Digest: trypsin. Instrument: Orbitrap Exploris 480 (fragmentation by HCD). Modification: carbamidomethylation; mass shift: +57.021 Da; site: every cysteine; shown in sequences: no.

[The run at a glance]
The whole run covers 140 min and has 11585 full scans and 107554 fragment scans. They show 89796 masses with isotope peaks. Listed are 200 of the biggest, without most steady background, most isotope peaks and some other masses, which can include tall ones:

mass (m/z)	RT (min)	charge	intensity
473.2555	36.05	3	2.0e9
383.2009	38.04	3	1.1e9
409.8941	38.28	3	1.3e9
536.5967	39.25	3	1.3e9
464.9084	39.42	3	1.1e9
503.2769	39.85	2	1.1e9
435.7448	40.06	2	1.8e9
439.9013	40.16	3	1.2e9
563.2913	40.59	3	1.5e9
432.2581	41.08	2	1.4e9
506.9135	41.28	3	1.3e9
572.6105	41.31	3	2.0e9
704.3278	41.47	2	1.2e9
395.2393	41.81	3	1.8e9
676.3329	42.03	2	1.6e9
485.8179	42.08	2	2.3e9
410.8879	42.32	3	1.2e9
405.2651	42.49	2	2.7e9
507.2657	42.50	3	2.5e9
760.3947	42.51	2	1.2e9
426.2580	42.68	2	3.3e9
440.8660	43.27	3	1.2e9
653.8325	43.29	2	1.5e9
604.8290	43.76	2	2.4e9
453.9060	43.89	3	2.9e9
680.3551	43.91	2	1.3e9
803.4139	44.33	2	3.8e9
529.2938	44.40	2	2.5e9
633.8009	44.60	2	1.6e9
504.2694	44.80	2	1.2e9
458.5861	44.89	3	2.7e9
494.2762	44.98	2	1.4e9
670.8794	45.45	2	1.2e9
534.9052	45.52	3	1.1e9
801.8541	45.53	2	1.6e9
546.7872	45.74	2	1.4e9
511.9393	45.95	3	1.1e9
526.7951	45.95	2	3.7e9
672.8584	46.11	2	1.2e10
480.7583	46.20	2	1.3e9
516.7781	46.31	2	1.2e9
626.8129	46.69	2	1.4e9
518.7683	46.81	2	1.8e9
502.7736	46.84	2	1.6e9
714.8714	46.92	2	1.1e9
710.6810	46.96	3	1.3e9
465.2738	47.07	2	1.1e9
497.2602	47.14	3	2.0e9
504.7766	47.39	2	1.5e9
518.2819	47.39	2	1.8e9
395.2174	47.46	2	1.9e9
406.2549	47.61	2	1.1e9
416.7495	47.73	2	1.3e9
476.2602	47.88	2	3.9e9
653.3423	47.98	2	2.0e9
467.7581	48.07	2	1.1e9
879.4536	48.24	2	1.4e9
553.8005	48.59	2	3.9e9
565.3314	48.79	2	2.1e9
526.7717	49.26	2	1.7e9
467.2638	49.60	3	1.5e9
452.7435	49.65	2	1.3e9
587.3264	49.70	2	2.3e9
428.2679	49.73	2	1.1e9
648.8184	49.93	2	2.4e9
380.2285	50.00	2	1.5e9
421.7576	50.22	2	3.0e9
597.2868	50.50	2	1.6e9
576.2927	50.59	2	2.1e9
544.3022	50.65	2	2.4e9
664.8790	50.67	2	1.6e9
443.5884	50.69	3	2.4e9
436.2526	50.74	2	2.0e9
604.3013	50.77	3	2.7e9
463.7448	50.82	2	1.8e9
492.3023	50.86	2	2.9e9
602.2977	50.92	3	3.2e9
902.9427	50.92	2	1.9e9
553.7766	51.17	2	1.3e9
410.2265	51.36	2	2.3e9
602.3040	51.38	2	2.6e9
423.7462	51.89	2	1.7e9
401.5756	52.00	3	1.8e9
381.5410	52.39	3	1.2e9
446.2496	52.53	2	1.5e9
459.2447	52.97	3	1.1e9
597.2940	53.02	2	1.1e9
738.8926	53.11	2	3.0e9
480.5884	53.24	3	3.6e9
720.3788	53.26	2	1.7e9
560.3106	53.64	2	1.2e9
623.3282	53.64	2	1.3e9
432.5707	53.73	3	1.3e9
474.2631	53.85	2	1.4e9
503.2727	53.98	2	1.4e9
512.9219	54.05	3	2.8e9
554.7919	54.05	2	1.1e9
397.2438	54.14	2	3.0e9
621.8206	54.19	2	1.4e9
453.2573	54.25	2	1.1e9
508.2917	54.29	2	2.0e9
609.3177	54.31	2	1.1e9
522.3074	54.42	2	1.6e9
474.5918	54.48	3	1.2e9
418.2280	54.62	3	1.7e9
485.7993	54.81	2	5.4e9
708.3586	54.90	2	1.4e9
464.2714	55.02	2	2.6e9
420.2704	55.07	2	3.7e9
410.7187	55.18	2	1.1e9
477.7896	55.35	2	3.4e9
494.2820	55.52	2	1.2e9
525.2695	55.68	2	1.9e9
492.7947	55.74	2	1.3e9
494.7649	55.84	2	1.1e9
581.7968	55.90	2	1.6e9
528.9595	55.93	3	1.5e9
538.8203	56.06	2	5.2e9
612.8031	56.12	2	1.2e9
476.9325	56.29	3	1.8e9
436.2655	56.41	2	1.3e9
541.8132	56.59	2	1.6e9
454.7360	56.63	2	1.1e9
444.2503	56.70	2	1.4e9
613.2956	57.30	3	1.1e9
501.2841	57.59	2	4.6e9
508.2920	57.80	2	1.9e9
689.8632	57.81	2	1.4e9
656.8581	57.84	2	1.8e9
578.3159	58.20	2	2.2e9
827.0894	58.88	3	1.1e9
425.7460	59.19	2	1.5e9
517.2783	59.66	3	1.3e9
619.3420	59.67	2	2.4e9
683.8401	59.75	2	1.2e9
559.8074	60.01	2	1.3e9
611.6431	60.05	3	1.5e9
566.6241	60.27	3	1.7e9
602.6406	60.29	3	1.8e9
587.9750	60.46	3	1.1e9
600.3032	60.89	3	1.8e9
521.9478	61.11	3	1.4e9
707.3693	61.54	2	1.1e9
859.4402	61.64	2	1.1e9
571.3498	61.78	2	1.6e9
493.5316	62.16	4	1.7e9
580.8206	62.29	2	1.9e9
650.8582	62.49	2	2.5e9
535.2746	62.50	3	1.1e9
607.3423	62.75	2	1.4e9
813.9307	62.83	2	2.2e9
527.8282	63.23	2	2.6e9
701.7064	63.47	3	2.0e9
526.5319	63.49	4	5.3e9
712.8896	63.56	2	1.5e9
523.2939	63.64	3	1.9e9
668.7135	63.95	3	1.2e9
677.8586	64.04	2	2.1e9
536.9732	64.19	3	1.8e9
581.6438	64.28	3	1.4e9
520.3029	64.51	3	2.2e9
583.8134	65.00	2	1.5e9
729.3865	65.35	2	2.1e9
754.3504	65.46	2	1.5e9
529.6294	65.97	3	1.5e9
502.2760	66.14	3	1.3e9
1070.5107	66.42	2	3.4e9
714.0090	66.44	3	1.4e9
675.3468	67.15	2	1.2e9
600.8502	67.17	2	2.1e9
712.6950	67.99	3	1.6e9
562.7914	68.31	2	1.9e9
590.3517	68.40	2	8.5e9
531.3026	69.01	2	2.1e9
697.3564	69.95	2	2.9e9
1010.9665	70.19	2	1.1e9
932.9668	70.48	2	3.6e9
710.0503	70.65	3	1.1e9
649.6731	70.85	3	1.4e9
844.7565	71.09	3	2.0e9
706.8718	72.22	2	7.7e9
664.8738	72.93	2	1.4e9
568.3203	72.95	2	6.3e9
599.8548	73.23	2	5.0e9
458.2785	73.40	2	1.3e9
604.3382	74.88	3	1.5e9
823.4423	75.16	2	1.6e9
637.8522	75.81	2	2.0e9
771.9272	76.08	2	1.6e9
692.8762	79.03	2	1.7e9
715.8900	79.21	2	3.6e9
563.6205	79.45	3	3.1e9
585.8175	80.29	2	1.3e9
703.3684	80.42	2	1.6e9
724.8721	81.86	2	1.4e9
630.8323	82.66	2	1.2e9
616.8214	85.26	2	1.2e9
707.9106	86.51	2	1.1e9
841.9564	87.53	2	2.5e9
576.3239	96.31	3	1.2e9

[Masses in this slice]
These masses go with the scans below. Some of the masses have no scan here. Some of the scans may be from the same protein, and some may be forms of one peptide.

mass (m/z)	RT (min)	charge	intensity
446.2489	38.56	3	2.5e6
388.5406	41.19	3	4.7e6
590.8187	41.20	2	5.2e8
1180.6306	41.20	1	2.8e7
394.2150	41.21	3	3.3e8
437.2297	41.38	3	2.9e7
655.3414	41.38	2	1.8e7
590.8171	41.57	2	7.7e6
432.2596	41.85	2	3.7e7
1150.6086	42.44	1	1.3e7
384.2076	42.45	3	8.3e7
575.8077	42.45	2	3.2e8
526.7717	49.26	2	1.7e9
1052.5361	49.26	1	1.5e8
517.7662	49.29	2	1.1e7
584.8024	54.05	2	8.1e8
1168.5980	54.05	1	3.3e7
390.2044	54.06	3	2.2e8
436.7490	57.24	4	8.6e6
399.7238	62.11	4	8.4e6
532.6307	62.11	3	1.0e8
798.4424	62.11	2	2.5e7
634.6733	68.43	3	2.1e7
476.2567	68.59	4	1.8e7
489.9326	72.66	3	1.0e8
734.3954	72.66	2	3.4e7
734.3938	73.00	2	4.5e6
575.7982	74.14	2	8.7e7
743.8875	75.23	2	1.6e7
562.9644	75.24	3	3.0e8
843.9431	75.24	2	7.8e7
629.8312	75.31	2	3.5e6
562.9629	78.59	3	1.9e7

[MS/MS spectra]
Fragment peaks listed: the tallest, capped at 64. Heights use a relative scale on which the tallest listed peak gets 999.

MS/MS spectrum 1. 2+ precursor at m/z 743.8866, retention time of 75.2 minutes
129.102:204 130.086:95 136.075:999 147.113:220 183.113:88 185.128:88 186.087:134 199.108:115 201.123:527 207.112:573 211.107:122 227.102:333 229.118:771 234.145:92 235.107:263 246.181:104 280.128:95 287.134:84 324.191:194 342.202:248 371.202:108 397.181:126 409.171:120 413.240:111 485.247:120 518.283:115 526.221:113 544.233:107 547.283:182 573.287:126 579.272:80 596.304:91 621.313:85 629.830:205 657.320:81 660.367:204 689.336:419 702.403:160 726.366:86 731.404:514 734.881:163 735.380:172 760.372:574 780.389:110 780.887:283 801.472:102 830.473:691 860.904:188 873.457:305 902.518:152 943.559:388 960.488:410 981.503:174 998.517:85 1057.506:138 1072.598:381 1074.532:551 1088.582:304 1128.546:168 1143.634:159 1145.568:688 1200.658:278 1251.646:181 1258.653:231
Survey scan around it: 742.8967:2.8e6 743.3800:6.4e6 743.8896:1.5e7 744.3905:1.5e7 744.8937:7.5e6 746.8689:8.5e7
Hits:
#1 EVIANSLAGFNHSK: 99%
From: Small ribosomal subunit protein uS4 (rpsD, A0A139L2R5, Bacteroides intestinalis)
Labelled peaks: b2 at 229.118, y11 at 1145.568, y7 at 760.372, y10 at 1074.532, a2 at 201.123, y6 at 689.336, y9 at 960.488, y8 at 873.457, b3 at 342.202, y12 at 1258.653, y1 at 147.113, y12++ at 629.830, y1-H2O at 129.102, b3-H2O at 324.191, parent-H2O++ iso1 at 735.380, y11-NH3 at 1128.546, parent-H2O++ at 734.881, y10-NH3 at 1057.506, internal AN at 186.087, y11++ at 573.287, b2-H2O at 211.107, y4 at 485.247, b4 at 413.240, y3 at 371.202, y1-NH3 at 130.086, y2 at 234.145, b6-H2O at 596.304, internal IA at 185.128, y12-NH3++ at 621.313

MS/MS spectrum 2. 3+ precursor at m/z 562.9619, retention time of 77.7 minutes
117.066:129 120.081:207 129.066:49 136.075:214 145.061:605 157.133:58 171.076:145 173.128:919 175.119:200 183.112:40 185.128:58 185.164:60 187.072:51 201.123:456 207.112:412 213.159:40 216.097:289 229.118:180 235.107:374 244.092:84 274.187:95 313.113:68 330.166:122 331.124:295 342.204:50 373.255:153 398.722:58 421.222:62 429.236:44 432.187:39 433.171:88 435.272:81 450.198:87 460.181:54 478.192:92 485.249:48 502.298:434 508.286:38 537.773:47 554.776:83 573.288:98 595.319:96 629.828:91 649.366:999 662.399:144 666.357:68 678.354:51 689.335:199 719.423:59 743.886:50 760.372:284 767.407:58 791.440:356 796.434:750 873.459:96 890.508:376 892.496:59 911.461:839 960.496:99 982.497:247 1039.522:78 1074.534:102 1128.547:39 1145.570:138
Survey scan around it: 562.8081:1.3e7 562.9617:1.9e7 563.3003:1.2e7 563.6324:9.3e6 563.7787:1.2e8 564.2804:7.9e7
Compared with scan 1, the neutral mass is about 200.11 Da heavier. The peaks in common include that scan's y6, y7, y8, y9, y10, y11, y11++ and y12++.
Hits:
#1 SLEVIANSLAGFNHSK: 99%
From: Small ribosomal subunit protein uS4 (rpsD, A0A139L2R5, Bacteroides intestinalis)
Labelled peaks: a2 at 173.128, b2 at 201.123, y7 at 760.372, imm. F at 120.081, y6 at 689.335, y11 at 1145.570, b3 at 330.166, y10 at 1074.534, y9 at 960.496, y11++ at 573.288, y8 at 873.459, y12++ at 629.828, y14++ at 743.886, internal LEV at 342.204, y4 at 485.249, y10++ at 537.773, b4 at 429.236, b2-H2O at 183.112, y11-NH3 at 1128.547
Probable co-eluting peptide: SGADFFEVVR (2+), giving b2 at 145.061, y1 at 175.119, b3 at 216.097, y2 at 274.187, b4 at 331.124, y3 at 373.255, b5 at 478.192, y4 at 502.298, y5 at 649.366, y6 at 796.434, y7 at 911.461, y8 at 982.497, y9 at 1039.522

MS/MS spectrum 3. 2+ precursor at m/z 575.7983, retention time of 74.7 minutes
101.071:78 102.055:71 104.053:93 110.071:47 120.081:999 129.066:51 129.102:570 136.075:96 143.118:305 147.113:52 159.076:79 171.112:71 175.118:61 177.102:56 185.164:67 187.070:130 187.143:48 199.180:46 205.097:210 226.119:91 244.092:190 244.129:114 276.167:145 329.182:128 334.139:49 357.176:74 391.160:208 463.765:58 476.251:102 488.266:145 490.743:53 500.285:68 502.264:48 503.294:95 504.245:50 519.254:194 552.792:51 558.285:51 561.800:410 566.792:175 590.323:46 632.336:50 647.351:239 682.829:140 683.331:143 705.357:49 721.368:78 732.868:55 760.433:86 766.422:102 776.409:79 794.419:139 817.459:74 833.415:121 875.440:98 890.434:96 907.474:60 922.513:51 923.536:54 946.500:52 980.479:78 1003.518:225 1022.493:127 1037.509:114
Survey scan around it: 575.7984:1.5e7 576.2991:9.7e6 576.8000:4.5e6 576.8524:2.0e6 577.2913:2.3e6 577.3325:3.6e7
Hits: no peptide assigned

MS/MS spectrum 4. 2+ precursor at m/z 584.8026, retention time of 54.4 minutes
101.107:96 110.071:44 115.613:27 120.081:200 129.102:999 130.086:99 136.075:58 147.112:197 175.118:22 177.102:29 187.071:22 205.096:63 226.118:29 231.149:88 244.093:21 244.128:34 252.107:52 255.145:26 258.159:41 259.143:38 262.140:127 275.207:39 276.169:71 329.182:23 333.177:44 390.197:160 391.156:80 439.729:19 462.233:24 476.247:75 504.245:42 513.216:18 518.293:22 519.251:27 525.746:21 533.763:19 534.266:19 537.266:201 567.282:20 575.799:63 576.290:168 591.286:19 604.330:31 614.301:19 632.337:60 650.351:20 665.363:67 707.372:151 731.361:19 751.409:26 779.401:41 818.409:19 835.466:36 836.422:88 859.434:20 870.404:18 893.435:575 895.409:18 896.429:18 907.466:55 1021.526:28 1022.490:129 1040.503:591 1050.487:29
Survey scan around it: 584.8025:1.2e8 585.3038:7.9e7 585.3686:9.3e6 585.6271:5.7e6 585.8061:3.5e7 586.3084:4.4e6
Hits:
#1 KFGEGIFGADK: 99%
From: Small ribosomal subunit protein uS4 (rpsD, A0A139L2R5, Bacteroides intestinalis)
Labelled peaks: y1-H2O at 129.102, y10 at 1040.503, y9 at 893.435, y5 at 537.266, imm. F at 120.081, y1 at 147.112, parent-NH3++ at 576.290, y4 at 390.197, y7 at 707.372, b10 at 1022.490, y2 at 262.140, y1-NH3 at 130.086, a1 at 101.107, b8 at 836.422, b2 at 276.169, parent-H2O++ at 575.799, internal FG at 205.096, b6 at 632.337, b9 at 907.466, y3 at 333.177, b7 at 779.401, b2-H2O at 258.159, b2-NH3 at 259.143, y2-H2O at 244.128, internal FG-CO at 177.102, b5 at 519.251, a7 at 751.409, b4 at 462.233, internal GE at 187.071, internal GEG at 244.093, y6 at 650.351, b8-H2O at 818.409

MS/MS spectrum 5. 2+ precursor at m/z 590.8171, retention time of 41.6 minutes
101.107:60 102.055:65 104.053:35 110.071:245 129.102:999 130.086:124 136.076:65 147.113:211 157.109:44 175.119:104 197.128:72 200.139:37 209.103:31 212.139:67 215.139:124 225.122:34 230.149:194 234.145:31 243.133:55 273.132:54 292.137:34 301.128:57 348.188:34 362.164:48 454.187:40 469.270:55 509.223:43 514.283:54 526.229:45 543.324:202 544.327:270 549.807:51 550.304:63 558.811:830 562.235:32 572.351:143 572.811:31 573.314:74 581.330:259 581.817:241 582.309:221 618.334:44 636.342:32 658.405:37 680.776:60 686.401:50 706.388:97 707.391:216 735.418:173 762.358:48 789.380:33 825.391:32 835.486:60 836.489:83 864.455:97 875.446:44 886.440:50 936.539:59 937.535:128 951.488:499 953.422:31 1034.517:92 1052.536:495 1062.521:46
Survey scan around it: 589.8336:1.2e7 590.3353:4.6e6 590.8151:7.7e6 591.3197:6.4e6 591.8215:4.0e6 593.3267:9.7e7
Hits:
#1 KTSEYGVQLR: 99%
From: Small ribosomal subunit protein uS4 (rpsD, A0A139L2R5, Bacteroides intestinalis)
Labelled peaks: y8 at 951.488, y9 at 1052.536, parent-H2O++ at 581.817, parent-NH3++ at 582.309, b2 at 230.149, y6 at 735.418, y5 at 572.351, y1 at 175.119, y7 at 864.455, y9-H2O at 1034.517, b2-H2O at 212.139, imm. Y at 136.076, imm. E at 102.055, a1 at 101.107, y1-H2O at 157.109

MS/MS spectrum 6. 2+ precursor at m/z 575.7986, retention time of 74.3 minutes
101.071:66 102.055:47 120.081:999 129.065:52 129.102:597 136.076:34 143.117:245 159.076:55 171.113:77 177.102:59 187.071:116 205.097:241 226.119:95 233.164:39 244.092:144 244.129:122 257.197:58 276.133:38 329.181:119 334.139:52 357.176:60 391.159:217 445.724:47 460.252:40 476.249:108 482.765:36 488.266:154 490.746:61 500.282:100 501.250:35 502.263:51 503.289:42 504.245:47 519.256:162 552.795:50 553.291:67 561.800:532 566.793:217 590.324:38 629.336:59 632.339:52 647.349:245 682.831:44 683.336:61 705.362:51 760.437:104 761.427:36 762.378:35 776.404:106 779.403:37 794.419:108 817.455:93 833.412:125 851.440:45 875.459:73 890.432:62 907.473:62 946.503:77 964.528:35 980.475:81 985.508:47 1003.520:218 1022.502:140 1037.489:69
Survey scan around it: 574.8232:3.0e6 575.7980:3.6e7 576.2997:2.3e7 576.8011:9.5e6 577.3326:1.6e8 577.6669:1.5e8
Hits: unassigned

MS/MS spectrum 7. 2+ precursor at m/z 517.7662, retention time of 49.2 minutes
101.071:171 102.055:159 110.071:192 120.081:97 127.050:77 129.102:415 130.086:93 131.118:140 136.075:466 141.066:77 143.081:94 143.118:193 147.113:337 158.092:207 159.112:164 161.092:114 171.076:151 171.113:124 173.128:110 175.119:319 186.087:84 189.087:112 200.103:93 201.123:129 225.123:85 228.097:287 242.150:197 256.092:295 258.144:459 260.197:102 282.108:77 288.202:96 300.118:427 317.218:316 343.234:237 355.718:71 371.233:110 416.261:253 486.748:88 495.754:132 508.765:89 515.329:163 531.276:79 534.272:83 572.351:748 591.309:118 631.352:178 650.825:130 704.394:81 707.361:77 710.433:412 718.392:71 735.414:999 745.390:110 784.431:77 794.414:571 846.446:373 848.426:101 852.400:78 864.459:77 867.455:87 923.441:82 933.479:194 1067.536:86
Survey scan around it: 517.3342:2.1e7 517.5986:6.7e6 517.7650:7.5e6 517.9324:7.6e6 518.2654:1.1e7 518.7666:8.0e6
Against scan 5, the neutral mass is about 146.10 Da lighter. The peaks in common include that scan's y1, y5 and y6.
Hits:
#1 TSE[Dehydrated]YGVQLR: 70%
#2 TS[Dehydrated]EYGVQLR: 15%
Positional isomers that this scan does not fully resolve.
From: Small ribosomal subunit protein uS4 (rpsD, A0A139L2R5, Bacteroides intestinalis)
Labelled peaks for the leading candidate: y6 at 735.414, y5 at 572.351, imm. Y at 136.075, b3 at 300.118, y7 at 846.446, y1 at 175.119, y3 at 416.261, y1-NH3 at 158.092, y8 at 933.479, imm. Q at 101.071, y4 at 515.329, b2-H2O at 171.076, a2 at 161.092, b2 at 189.087, y2 at 288.202, parent-H2O++ at 508.765, b3-H2O at 282.108, y6-NH3 at 718.392

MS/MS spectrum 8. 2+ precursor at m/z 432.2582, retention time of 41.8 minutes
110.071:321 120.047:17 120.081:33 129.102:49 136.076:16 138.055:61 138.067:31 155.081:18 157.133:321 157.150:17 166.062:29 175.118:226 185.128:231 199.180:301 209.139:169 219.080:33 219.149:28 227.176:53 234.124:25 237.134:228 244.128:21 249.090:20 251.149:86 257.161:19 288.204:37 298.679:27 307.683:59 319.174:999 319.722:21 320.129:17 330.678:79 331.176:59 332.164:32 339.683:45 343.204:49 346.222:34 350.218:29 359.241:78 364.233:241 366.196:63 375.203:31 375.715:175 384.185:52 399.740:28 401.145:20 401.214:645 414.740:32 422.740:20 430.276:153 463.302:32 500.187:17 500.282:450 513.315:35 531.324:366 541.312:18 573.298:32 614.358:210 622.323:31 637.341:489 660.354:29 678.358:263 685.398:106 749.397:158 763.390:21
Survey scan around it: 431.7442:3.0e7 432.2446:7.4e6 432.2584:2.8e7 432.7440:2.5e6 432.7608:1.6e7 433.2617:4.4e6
Hits:
#1 LLHVPER: 99%
From: Small ribosomal subunit protein uS4 (rpsD, A0A139L2R5, Bacteroides intestinalis)
Labelled peaks: y5++ at 319.174, y3 at 401.214, y5 at 637.341, y4 at 500.282, imm. H at 110.071, a2 at 199.180, b3 at 364.233, internal HV at 237.134, y1 at 175.118, y6++ at 375.715, internal HV-CO at 209.139, internal LH at 251.149, b2 at 227.176, y3-NH3 at 384.185, b3-H2O at 346.222, b4 at 463.302, internal LHV at 350.218

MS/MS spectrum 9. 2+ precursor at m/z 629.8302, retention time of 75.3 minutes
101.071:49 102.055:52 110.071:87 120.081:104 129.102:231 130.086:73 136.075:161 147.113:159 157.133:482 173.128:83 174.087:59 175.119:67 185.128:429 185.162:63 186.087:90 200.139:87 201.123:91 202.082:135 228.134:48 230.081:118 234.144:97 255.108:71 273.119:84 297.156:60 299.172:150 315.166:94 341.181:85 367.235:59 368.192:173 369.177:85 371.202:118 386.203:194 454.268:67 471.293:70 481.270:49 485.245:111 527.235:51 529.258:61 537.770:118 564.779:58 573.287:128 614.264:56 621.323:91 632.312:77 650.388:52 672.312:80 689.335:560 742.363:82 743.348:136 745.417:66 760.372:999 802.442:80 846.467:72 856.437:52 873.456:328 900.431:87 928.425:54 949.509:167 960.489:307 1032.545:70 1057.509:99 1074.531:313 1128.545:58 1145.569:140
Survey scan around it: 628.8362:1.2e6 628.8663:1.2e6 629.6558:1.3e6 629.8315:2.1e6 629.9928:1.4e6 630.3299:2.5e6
Relative to scan 1, this peptide measures about 228.11 Da lighter. The peaks in common include that scan's y4, y6, y7, y8, y9, y10, y11 and y11++. Moved by the same mass: that scan's b4 to 185.128 (b2 here).
Hits:
#1 IANSLAGFNHSK: 99%
From: Small ribosomal subunit protein uS4 (rpsD, A0A139L2R5, Bacteroides intestinalis)
Labelled peaks: y7 at 760.372, y6 at 689.335, a2 at 157.133, b2 at 185.128, y8 at 873.456, y10 at 1074.531, y9 at 960.489, y1-H2O at 129.102, b4 at 386.203, b4-H2O at 368.192, y1 at 147.113, b3 at 299.172, y11 at 1145.569, y7-NH3 at 743.348, internal NS at 202.082, y11++ at 573.287, y10++ at 537.770, y3 at 371.202, y4 at 485.245, imm. F at 120.081, y10-NH3 at 1057.509, y2 at 234.144, internal NSL at 315.166, internal SL at 201.123, parent-NH3++ at 621.323, internal AN at 186.087, imm. H at 110.071, b4-NH3 at 369.177, internal ANS at 273.119, internal SL-CO at 173.128, y7-H2O at 742.363, y6-NH3 at 672.312, y5 at 632.312, y1-NH3 at 130.086, internal ANS-H2O at 255.108, y10-NH3++ at 529.258, internal NSL-H2O at 297.156, internal NS-CO at 174.087, y11-NH3++ at 564.779, y11-NH3 at 1128.545, y8-NH3 at 856.437

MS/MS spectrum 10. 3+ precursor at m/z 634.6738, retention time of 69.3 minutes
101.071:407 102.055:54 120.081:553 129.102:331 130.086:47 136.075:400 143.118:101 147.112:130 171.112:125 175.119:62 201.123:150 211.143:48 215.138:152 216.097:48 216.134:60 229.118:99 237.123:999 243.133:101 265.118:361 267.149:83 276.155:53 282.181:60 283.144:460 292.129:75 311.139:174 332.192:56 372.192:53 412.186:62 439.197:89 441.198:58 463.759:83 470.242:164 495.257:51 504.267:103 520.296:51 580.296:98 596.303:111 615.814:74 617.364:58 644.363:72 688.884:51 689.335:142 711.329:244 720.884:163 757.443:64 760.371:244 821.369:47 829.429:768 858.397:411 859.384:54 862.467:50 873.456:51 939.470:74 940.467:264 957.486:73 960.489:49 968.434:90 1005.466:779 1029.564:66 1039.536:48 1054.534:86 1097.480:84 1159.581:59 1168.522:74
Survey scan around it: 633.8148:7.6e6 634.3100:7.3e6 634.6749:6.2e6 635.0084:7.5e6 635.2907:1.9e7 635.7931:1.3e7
Against scan 2, this peptide measures about 215.14 Da heavier. Recurring here: that scan's y6, y7, y8 and y9. Shifted by that mass: scan 2's b4 to 644.363 (b6 here).
Hits:
#1 SKSLEVIANSLAGFNHSK: 90%
From: Small ribosomal subunit protein uS4 (rpsD, A0A139L2R5, Bacteroides intestinalis)
Labelled peaks: imm. F at 120.081, y1-H2O at 129.102, y7 at 760.371, y6 at 689.335, y1 at 147.112, b6 at 644.363, b10 at 1029.564, b7 at 757.443, b2 at 216.134, imm. E at 102.055, y8 at 873.456, y9 at 960.489, y1-NH3 at 130.086
Probable co-eluting peptide: TYFFDTYNAK (2+), giving b2 at 265.118, y3 at 332.192, b3 at 412.186, y4 at 495.257, y5 at 596.303, y6 at 711.329, y7 at 858.397, y8 at 1005.466, y9 at 1168.522

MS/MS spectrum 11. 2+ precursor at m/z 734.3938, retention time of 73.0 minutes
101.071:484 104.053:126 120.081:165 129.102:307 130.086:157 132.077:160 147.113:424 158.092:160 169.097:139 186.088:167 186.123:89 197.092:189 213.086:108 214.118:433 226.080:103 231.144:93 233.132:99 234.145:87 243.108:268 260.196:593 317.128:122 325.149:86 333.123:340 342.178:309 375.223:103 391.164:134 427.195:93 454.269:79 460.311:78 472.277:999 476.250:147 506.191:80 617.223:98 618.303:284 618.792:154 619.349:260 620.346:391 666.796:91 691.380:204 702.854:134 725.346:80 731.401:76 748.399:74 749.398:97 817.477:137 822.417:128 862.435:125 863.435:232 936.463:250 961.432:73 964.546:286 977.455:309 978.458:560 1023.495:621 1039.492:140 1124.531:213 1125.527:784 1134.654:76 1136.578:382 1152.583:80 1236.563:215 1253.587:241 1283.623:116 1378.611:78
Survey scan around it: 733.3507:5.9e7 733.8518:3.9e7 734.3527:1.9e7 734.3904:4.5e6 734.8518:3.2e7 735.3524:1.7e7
Hits:
#1 FGEGIFGADKVLSK: 90%
From: Small ribosomal subunit protein uS4 (rpsD, A0A139L2R5, Bacteroides intestinalis)
Labelled peaks: y1 at 147.113, y1-H2O at 129.102, y9 at 964.546, imm. F at 120.081, y1-NH3 at 130.086, y8 at 817.477, b4 at 391.164, y2 at 234.145, y11 at 1134.654
Probable co-eluting peptide: NAM[Oxidation]LSNMACSLIK (2+), giving b2 at 186.088, y2 at 260.196, b3 at 333.123, y4 at 460.311, y5 at 620.346, y6 at 691.380, y7 at 822.417, y8 at 936.463, y9 at 1023.495, y10 at 1136.578, y11 at 1283.623

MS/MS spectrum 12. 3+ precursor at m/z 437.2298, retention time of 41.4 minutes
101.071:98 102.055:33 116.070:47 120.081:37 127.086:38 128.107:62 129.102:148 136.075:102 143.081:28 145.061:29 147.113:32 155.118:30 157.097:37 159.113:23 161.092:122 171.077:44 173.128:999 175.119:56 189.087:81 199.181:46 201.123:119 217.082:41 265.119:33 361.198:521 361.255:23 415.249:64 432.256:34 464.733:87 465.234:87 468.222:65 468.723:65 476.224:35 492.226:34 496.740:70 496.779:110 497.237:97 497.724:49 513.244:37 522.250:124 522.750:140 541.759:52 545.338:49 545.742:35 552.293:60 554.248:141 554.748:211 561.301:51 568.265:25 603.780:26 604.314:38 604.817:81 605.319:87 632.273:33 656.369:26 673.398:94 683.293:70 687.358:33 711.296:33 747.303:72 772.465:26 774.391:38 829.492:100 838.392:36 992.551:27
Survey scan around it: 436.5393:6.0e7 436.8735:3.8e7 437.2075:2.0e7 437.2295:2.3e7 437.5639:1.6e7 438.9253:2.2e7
Hits:
#1 TSEYGVQLREK: 99%
From: Small ribosomal subunit protein uS4 (rpsD, A0A139L2R5, Bacteroides intestinalis)
Labelled peaks: y1-H2O at 129.102, a2 at 161.092, y8++ at 496.779, imm. Y at 136.075, y7 at 829.492, imm. Q at 101.071, y5 at 673.398, y10++ iso1 at 605.319, y10++ at 604.817, b2 at 189.087, y7++ at 415.249, y9-H2O++ at 552.293, y9++ at 561.301, y4 at 545.338, b2-H2O at 171.077, y3 at 432.256, imm. E at 102.055, y1 at 147.113, y8 at 992.551, y5-NH3 at 656.369, y6 at 772.465

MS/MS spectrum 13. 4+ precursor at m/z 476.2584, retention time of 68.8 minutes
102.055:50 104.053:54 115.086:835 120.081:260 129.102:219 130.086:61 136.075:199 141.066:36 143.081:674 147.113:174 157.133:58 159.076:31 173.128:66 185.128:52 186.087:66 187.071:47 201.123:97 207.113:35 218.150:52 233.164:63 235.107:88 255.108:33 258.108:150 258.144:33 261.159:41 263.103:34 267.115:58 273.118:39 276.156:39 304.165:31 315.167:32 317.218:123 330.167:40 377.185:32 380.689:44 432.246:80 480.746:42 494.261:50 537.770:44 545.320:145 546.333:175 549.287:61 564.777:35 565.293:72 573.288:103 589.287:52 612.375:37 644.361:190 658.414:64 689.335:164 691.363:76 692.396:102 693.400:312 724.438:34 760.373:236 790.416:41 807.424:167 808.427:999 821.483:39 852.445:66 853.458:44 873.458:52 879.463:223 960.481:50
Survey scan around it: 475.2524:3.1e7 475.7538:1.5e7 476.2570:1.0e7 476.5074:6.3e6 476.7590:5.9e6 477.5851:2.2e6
Same neutral mass as scan 10, in a different charge state and at about the same time. Shared peaks include scan 10's b6, y1, y6, y7, y8 and y9.
Hits:
#1 SKSLEVIANSLAGFNHSK: 90%
From: Small ribosomal subunit protein uS4 (rpsD, A0A139L2R5, Bacteroides intestinalis)
Labelled peaks: b3-H2O++ at 143.081, imm. F at 120.081, y7 at 760.373, y1-H2O at 129.102, b6 at 644.361, y1 at 147.113, y6 at 689.335, y11++ at 573.288, y1-NH3 at 130.086, y8 at 873.458, y9 at 960.481, imm. E at 102.055, y7++ at 380.689, y10++ at 537.770, y9++ at 480.746, internal SLE at 330.167, internal ANS at 273.118, y11-NH3++ at 564.777, internal ANS-H2O at 255.108, internal NSL at 315.167
Probable co-eluting peptide: AADFLDGIK (2+), giving b3 at 258.108, y3 at 317.218, y4 at 432.246, y6 at 692.396, y7 at 807.424

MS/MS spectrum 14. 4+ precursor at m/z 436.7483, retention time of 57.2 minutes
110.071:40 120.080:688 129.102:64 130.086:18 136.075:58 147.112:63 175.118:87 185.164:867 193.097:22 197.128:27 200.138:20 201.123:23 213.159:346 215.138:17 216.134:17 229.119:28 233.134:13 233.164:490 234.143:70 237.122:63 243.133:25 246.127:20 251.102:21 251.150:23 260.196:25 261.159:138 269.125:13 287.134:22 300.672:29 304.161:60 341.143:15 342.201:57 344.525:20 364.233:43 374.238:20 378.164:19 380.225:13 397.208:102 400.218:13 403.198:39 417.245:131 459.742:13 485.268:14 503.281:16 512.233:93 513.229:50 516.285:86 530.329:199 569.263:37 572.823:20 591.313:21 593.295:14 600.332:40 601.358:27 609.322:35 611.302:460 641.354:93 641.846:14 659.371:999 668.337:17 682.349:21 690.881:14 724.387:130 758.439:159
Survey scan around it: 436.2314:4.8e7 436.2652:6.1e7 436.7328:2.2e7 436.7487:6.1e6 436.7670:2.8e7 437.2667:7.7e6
Hits:
#1 LLHVPERADIPENIK: 90%
From: Small ribosomal subunit protein uS4 (rpsD, A0A139L2R5, Bacteroides intestinalis)
Labelled peaks: b9++ at 516.285, y1-H2O at 129.102, y1 at 147.112, b3 at 364.233, y5 at 600.332, imm. H at 110.071, y5++ at 300.672, y2 at 260.196, b9+++ at 344.525, b10++ at 572.823, y3 at 374.238, y1-NH3 at 130.086, y4 at 503.281, y4-H2O at 485.268, y12++ at 690.881
Probable co-eluting peptide: LVEIIER (2+), giving y1 at 175.118, b2 at 213.159, y2 at 304.161, b3 at 342.201, y3 at 417.245, y4 at 530.329, y5 at 659.371, y6 at 758.439

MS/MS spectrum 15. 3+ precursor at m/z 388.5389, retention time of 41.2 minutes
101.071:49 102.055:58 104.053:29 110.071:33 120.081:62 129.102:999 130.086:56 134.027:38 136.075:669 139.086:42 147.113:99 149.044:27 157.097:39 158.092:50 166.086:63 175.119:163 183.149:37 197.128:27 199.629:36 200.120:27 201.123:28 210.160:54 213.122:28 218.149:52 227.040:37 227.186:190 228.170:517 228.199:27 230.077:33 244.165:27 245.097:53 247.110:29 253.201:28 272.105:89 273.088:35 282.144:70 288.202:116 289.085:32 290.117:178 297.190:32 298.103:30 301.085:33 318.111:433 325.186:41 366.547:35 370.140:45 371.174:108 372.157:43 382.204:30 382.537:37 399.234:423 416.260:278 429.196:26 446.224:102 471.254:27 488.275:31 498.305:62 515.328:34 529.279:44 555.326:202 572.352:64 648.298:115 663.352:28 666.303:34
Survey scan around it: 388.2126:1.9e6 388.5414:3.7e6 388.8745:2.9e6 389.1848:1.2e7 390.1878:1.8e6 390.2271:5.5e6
Hits: unidentified

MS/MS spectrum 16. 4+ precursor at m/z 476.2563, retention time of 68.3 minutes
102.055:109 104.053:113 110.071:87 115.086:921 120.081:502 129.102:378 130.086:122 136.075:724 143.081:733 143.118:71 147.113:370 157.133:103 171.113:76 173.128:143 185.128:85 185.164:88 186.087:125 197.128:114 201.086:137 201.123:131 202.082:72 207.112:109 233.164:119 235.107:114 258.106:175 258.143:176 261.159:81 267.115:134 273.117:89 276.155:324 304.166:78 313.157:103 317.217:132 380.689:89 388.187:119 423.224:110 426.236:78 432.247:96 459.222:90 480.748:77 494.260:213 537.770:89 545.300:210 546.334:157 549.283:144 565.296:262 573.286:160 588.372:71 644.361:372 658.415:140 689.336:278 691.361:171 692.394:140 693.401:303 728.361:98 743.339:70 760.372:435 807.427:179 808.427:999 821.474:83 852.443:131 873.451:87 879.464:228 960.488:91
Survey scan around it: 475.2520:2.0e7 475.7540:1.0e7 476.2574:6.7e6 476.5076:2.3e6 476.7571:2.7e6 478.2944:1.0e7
The same neutral mass as scan 10, at another charge. Shared peaks include that scan's b6, y1, y6, y7, y8 and y9.
Hits:
#1 SKSLEVIANSLAGFNHSK: 99%
From: Small ribosomal subunit protein uS4 (rpsD, A0A139L2R5, Bacteroides intestinalis)
Labelled peaks: b3-H2O++ at 143.081, imm. F at 120.081, y7 at 760.372, y1-H2O at 129.102, b6 at 644.361, y1 at 147.113, y6 at 689.336, y11++ at 573.286, y1-NH3 at 130.086, imm. E at 102.055, y9 at 960.488, y7++ at 380.689, y10++ at 537.770, internal ANS at 273.117, y8 at 873.451, imm. H at 110.071, y9++ at 480.748, y7-NH3 at 743.339
Probable co-eluting peptide: AADFLDGIK (2+), giving b3 at 258.106, y3 at 317.217, y4 at 432.247, y6 at 692.394, y7 at 807.427

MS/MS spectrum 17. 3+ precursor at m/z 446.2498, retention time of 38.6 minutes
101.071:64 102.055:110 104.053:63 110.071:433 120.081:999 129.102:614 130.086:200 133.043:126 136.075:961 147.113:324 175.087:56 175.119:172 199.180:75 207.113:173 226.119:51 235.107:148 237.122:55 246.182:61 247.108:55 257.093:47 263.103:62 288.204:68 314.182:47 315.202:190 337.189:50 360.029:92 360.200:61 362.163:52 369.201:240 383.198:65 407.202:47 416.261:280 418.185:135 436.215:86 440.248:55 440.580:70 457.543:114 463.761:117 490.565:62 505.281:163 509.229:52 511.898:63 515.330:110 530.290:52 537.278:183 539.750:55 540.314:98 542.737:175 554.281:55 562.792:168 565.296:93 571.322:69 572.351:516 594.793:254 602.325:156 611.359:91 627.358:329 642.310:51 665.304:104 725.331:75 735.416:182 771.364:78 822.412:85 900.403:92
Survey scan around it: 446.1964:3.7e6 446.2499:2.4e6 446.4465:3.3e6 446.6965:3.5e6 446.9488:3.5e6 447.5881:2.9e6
Relative to scan 5, this peptide measures about 156.11 Da heavier. Shared peaks include that scan's y1, y5 and y6.
Hits:
#1 RKTSEYGVQLR: 99%
From: Small ribosomal subunit protein uS4 (rpsD, A0A139L2R5, Bacteroides intestinalis)
Labelled peaks: imm. Y at 136.075, y5 at 572.351, y3 at 416.261, y6 at 735.416, y1 at 175.119, b5 at 602.325, imm. E at 102.055, y4 at 515.330, b7 at 822.412, parent-H2O+++ iso1 at 440.580, y2 at 288.204, b6++ at 383.198, imm. Q at 101.071, parent-H2O+++ at 440.248
Probable co-eluting peptide: KPGSIGACSYPAK (3+), giving y1 at 147.113, y3 at 315.202, b6 at 540.314, y5 at 565.296, y6 at 725.331

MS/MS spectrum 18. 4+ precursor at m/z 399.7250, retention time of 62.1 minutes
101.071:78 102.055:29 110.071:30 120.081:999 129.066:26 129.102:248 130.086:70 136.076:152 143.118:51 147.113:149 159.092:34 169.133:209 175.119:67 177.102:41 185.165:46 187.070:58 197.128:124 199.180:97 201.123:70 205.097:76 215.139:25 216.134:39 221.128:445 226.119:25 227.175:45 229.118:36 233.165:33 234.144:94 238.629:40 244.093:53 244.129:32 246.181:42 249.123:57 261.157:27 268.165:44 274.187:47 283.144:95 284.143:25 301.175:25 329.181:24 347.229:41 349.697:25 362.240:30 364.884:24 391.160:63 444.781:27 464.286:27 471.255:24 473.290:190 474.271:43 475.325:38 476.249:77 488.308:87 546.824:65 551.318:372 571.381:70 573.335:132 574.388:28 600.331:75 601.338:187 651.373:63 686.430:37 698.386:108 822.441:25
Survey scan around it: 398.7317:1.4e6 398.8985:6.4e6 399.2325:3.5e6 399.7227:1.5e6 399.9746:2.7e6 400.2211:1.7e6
Relative to scan 11, the neutral mass is about 128.10 Da heavier. The peaks in common include scan 11's b4 and y1. Moved by the same mass: scan 11's y2 to 362.240 (y3 here).
Hits:
#1 FGEGIFGADKVLSKK: 98%
From: Small ribosomal subunit protein uS4 (rpsD, A0A139L2R5, Bacteroides intestinalis)
Labelled peaks: imm. F at 120.081, y1-H2O at 129.102, y9++ at 473.290, y1 at 147.113, b2 at 205.097, y1-NH3 at 130.086, y10++ at 546.824, b4 at 391.160, internal GEG at 244.093, a2 at 177.102, y4 at 475.325, y3 at 362.240, imm. E at 102.055, y5 at 574.388, y8++ at 444.781, y9-H2O++ at 464.286, y10+++ at 364.884

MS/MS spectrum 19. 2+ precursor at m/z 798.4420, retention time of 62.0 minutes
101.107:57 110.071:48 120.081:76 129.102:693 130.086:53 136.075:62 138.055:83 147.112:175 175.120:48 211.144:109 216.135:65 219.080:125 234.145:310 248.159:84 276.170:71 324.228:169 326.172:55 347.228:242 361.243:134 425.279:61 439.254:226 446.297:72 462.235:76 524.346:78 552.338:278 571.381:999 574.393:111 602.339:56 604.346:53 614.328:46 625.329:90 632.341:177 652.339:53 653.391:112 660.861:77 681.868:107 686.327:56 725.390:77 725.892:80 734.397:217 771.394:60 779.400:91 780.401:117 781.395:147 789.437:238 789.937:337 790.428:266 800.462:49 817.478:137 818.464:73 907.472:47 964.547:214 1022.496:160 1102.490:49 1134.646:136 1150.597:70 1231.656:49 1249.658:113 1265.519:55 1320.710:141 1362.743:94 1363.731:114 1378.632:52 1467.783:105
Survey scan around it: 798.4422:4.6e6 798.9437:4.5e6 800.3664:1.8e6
Relative to scan 11, this peptide measures about 128.10 Da heavier. Shared peaks include scan 11's y1, y2, y8, y9 and y11.
Hits:
#1 KFGEGIFGADKVLSK: 99%
From: Small ribosomal subunit protein uS4 (rpsD, A0A139L2R5, Bacteroides intestinalis)
Labelled peaks: y1-H2O at 129.102, parent-NH3++ at 789.937, y2 at 234.145, y3 at 347.228, parent-H2O++ at 789.437, y14++ at 734.397, y9 at 964.547, b6 at 632.341, y1 at 147.112, b10 at 1022.496, y13 at 1320.710, y8 at 817.478, y11 at 1134.646, b12 at 1249.658, y5 at 574.393, b13++ at 681.868, y14 at 1467.783, b13 at 1362.743, b7 at 779.400, b12++ at 625.329, b14++ iso1 at 725.892, b14++ at 725.390, y13++ at 660.861, imm. F at 120.081, b4 at 462.235, y4 at 446.297, b2 at 276.170, b11 at 1150.597, y2-H2O at 216.135, a1 at 101.107, y1-NH3 at 130.086, a6 at 604.346, b12-H2O at 1231.656, b9 at 907.472, b6-H2O at 614.328

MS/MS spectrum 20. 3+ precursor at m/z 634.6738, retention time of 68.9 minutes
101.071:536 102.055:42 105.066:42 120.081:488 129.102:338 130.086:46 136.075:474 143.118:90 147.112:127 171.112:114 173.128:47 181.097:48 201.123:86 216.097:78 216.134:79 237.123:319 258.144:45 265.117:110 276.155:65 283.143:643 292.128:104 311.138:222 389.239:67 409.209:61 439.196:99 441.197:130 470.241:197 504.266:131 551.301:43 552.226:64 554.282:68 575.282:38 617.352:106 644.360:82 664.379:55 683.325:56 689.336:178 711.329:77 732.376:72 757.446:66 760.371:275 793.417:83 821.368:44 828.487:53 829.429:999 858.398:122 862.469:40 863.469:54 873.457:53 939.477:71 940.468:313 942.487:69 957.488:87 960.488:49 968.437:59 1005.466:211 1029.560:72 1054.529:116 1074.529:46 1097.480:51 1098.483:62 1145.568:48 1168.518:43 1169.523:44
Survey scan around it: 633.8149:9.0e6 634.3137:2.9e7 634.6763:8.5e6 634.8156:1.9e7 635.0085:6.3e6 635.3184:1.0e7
The same precursor as scan 10 and at about the same time. The peaks in common include scan 10's b6, b7, b10, y1, y6, y7, y8 and y9.
Hits:
#1 SKSLEVIANSLAGFNHSK: 99%
From: Small ribosomal subunit protein uS4 (rpsD, A0A139L2R5, Bacteroides intestinalis)
Labelled peaks: imm. F at 120.081, y1-H2O at 129.102, y7 at 760.371, y6 at 689.336, y1 at 147.112, b6 at 644.360, b2 at 216.134, b10 at 1029.560, b7 at 757.446, b8 at 828.487, y8 at 873.457, y9 at 960.488, y11 at 1145.568, y1-NH3 at 130.086, y10 at 1074.529, imm. E at 102.055
Probable co-eluting peptide: FYQPDIDIEK (2+), giving y2 at 276.155, b2 at 311.138, y3 at 389.239, b3 at 439.196, y4 at 504.266, y5 at 617.352, y6 at 732.376, y7 at 829.429, y8 at 957.488

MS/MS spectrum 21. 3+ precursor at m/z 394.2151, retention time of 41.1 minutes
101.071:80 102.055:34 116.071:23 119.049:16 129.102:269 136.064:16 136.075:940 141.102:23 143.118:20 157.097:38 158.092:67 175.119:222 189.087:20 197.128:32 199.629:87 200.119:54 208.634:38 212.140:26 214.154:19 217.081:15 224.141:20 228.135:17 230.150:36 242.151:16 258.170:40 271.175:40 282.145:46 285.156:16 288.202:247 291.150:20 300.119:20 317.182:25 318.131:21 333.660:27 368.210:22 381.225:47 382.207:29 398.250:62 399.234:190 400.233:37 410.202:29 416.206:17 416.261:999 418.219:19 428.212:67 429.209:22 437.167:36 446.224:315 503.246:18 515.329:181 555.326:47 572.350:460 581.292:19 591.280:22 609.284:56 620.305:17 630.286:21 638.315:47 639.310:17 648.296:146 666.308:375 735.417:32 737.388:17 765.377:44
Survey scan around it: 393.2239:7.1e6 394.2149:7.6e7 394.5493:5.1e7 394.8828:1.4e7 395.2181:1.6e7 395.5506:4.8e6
The same neutral mass as scan 5, in a different charge state and at about the same time. Shared peaks include that scan's b2, y1, y5 and y6.
Hits:
#1 KTSEYGVQLR: 99%
From: Small ribosomal subunit protein uS4 (rpsD, A0A139L2R5, Bacteroides intestinalis)
Labelled peaks: y3 at 416.261, imm. Y at 136.075, y5 at 572.350, b6 at 666.308, b4 at 446.224, internal GV-CO at 129.102, y2 at 288.202, y1 at 175.119, y3-NH3 at 399.234, y4 at 515.329, b6-H2O at 648.296, imm. Q at 101.071, y1-NH3 at 158.092, b4-H2O at 428.212, y3-H2O at 398.250, b5 at 609.284, y3-NH3++ at 200.119, a6 at 638.315, y5-NH3 at 555.326, b7 at 765.377, y4++ at 258.170, y2-NH3 at 271.175, internal GV at 157.097, y3++ at 208.634, internal SEYG at 437.167, b2 at 230.150, imm. E at 102.055, y6 at 735.417, b6++ at 333.660, b2-H2O at 212.140, b3 at 317.182, y6++ at 368.210, b5-H2O at 591.280, internal TSE at 318.131, internal TS at 189.087, internal TSE-H2O at 300.119, internal QL-CO at 214.154, a5 at 581.292, internal VQ at 228.135, internal GVQ at 285.156, internal QL at 242.151, internal SE at 217.081

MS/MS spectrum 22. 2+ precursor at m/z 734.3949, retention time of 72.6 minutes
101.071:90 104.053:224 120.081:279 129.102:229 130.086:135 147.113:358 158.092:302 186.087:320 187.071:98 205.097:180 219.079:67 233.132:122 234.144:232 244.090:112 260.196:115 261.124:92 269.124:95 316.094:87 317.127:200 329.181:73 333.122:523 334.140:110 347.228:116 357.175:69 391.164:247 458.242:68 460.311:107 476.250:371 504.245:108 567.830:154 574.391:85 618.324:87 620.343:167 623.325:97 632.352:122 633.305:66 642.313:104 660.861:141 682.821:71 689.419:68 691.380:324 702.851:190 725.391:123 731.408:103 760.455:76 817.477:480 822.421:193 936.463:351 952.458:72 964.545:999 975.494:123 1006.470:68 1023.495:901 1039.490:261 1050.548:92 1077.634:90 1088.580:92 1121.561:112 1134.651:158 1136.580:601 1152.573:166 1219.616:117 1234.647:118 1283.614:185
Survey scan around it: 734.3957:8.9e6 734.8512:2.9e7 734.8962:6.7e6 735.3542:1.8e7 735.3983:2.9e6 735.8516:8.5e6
The same precursor as scan 11 and at about the same time. Recurring here: that scan's b4, y1, y2, y8, y9 and y11.
Hits:
#1 FGEGIFGADKVLSK: 99%
From: Small ribosomal subunit protein uS4 (rpsD, A0A139L2R5, Bacteroides intestinalis)
Labelled peaks: y9 at 964.545, y8 at 817.477, a5 at 476.250, y1 at 147.113, imm. F at 120.081, b4 at 391.164, y2 at 234.144, y1-H2O at 129.102, b2 at 205.097, y11 at 1134.651, y11++ at 567.830, y13++ at 660.861, y1-NH3 at 130.086, parent-H2O++ at 725.391, y12++ at 632.352, b12 at 1234.647, y3 at 347.228, internal GEG at 244.090, b11 at 1121.561, b3 at 334.140, b5 at 504.245, y10 at 1077.634, y5 at 574.391, y7 at 760.455, internal GEGI at 357.175, y6 at 689.419, b6-H2O at 633.305
Probable co-eluting peptide: NAM[Oxidation]LSNMACSLIK (2+), giving b2 at 186.087, y2 at 260.196, b3 at 333.122, y4 at 460.311, y5 at 620.343, y6 at 691.380, y7 at 822.421, y8 at 936.463, y9 at 1023.495, y10 at 1136.580, y11 at 1283.614

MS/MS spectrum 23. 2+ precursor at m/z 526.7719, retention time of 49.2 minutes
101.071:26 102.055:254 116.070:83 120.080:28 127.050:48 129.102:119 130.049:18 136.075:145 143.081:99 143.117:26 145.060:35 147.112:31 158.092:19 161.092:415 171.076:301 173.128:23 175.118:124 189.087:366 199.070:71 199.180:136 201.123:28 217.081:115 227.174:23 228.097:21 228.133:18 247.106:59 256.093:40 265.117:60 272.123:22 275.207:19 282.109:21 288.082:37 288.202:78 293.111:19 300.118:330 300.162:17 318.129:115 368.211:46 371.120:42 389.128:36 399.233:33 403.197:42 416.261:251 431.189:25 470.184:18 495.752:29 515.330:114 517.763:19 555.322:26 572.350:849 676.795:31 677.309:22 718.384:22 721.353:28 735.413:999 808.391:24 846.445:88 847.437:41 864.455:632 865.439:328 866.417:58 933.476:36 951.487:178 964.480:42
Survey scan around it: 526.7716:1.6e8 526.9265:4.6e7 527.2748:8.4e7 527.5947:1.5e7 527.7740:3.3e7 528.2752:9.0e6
Against scan 5, this peptide measures about 128.09 Da lighter. Recurring here: scan 5's y1, y5, y6, y7 and y8.
Hits:
#1 TSEYGVQLR: 99%
From: Small ribosomal subunit protein uS4 (rpsD, A0A139L2R5, Bacteroides intestinalis)
Labelled peaks: y6 at 735.413, y5 at 572.350, y7 at 864.455, a2 at 161.092, b2 at 189.087, b3-H2O at 300.118, b2-H2O at 171.076, imm. E at 102.055, y3 at 416.261, y8 at 951.487, imm. Y at 136.075, y1 at 175.118, b3 at 318.129, internal SE at 217.081, y4 at 515.330, y7-H2O at 846.445, y2 at 288.202, internal SE-H2O at 199.070, internal EY-CO at 265.117, y6++ at 368.211, y7-NH3 at 847.437, y8-H2O at 933.476, y3-NH3 at 399.233, imm. Q at 101.071, y5-NH3 at 555.322, y6-NH3 at 718.384, y1-NH3 at 158.092, internal EY at 293.111, parent-H2O++ at 517.763, internal VQ at 228.133

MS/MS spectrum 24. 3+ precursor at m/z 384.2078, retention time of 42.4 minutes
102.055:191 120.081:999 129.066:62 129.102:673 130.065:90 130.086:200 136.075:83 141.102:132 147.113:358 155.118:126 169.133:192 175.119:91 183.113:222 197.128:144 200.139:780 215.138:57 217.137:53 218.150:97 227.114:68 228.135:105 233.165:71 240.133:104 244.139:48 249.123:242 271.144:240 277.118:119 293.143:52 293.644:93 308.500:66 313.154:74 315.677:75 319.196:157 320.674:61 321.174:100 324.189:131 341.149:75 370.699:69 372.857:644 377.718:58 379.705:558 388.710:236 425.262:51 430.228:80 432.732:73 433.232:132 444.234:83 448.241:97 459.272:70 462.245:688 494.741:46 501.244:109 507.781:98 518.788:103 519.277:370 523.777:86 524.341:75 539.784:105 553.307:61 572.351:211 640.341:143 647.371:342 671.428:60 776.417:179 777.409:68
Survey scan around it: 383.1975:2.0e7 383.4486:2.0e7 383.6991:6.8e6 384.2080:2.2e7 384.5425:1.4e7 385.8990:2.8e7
Hits:
#1 NLFEKAETAK: 99%
From: Small ribosomal subunit protein uS4 (rpsD, A0A139L2R5, Bacteroides intestinalis)
Labelled peaks: imm. F at 120.081, a2 at 200.139, y8++ at 462.245, y1-H2O at 129.102, y7-H2O++ at 379.705, y5 at 519.277, y1 at 147.113, y6 at 647.371, internal FE-CO at 249.123, y7++ at 388.710, y1-NH3 at 130.086, imm. E at 102.055, y7 at 776.417, y3 at 319.196, y6++ at 324.189, internal FE at 277.118, b2 at 228.135, y9++ at 518.788, y4 at 448.241, y2 at 218.150, y4-H2O at 430.228, y6-NH3++ at 315.677, y8+++ at 308.500

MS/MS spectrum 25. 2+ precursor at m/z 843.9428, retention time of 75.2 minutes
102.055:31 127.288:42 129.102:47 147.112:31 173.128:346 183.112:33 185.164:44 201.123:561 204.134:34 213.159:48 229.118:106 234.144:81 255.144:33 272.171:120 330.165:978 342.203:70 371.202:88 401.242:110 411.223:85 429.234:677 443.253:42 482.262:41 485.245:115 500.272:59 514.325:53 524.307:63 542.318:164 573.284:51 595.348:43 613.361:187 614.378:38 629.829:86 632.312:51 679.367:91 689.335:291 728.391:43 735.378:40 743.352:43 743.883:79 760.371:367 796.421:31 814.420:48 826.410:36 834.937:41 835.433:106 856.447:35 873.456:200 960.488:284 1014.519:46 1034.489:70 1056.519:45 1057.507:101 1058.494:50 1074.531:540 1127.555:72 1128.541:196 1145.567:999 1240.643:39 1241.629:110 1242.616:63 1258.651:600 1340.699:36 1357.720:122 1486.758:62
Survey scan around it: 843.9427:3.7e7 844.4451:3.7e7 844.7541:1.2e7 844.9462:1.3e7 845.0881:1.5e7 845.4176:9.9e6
The same neutral mass as scan 2, in a different charge state, but 3 min earlier. The peaks in common include that scan's y7, y8, y9, y10, y11, y11++, y12++ and y14++.
Hits:
#1 SLEVIANSLAGFNHSK: 99%
From: Small ribosomal subunit protein uS4 (rpsD, A0A139L2R5, Bacteroides intestinalis)
Labelled peaks: y11 at 1145.567, b3 at 330.165, b4 at 429.234, y12 at 1258.651, b2 at 201.123, y10 at 1074.531, y7 at 760.371, a2 at 173.128, y6 at 689.335, y9 at 960.488, y8 at 873.456, y11-NH3 at 1128.541, b5 at 542.318, y13 at 1357.720, y4 at 485.245, y12-NH3 at 1241.629, internal EV at 229.118, parent-NH3++ at 835.433, y10-NH3 at 1057.507, y13++ at 679.367, y3 at 371.202, y12++ at 629.829, b4-H2O at 411.223, y2 at 234.144, y14++ at 743.883, y11-H2O at 1127.555, internal LEV at 342.203, b5-H2O at 524.307, y14 at 1486.758, a5 at 514.325, y11++ at 573.284, y5 at 632.312, internal VI at 213.159, b8 at 814.420, y1-H2O at 129.102, y10-H2O at 1056.519, internal VI-CO at 185.164, y7-NH3 at 743.352, b6-H2O at 595.348, parent-H2O++ at 834.937, y12-H2O at 1240.643, y13-NH3 at 1340.699, b2-H2O at 183.112, y1 at 147.112, imm. E at 102.055, b8-H2O at 796.421

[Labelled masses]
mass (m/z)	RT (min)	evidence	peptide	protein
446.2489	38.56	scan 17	RKTSEYGVQLR	rpsD
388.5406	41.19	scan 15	unknown	-
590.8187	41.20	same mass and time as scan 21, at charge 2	KTSEYGVQLR	rpsD
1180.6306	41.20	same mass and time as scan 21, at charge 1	KTSEYGVQLR	rpsD
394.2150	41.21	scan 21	KTSEYGVQLR	rpsD
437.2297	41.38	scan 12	TSEYGVQLREK	rpsD
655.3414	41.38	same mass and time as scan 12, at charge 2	TSEYGVQLREK	rpsD
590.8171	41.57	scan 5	KTSEYGVQLR	rpsD
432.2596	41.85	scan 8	LLHVPER	rpsD
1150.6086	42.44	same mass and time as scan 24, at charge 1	NLFEKAETAK	rpsD
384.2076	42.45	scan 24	NLFEKAETAK	rpsD
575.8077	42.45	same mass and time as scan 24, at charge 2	NLFEKAETAK	rpsD
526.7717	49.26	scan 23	TSEYGVQLR	rpsD
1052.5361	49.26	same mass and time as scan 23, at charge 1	TSEYGVQLR	rpsD
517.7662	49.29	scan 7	TSE[Dehydrated]YGVQLR (site uncertain)	rpsD
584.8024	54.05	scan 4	KFGEGIFGADK	rpsD
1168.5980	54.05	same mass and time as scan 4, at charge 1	KFGEGIFGADK	rpsD
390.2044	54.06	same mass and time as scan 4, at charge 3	KFGEGIFGADK	rpsD
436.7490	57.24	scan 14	LLHVPERADIPENIK	rpsD
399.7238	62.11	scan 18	FGEGIFGADKVLSKK	rpsD
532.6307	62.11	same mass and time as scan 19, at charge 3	KFGEGIFGADKVLSK	rpsD
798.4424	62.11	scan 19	KFGEGIFGADKVLSK	rpsD
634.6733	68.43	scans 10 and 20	SKSLEVIANSLAGFNHSK	rpsD
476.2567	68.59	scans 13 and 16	SKSLEVIANSLAGFNHSK	rpsD
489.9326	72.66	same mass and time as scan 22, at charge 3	FGEGIFGADKVLSK	rpsD
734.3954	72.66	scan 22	FGEGIFGADKVLSK	rpsD
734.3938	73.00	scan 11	FGEGIFGADKVLSK	rpsD
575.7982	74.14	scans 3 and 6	unknown	-
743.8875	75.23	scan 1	EVIANSLAGFNHSK	rpsD
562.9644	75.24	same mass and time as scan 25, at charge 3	SLEVIANSLAGFNHSK	rpsD
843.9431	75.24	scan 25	SLEVIANSLAGFNHSK	rpsD
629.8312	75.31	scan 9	IANSLAGFNHSK	rpsD
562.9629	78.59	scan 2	SLEVIANSLAGFNHSK	rpsD

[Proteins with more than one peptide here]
- Scans 1, 2, 4, 5, 7, 8, 9, 10, 11, 12, 13, 14, 16, 17, 18, 19, 20, 21, 22, 23, 24 and 25: 15 peptides of Small ribosomal subunit protein uS4 (rpsD, A0A139L2R5, Bacteroides intestinalis). These scans cover residues 14-29, 42-54, 70-79, 145-162 and 177-191 of its 201 residues.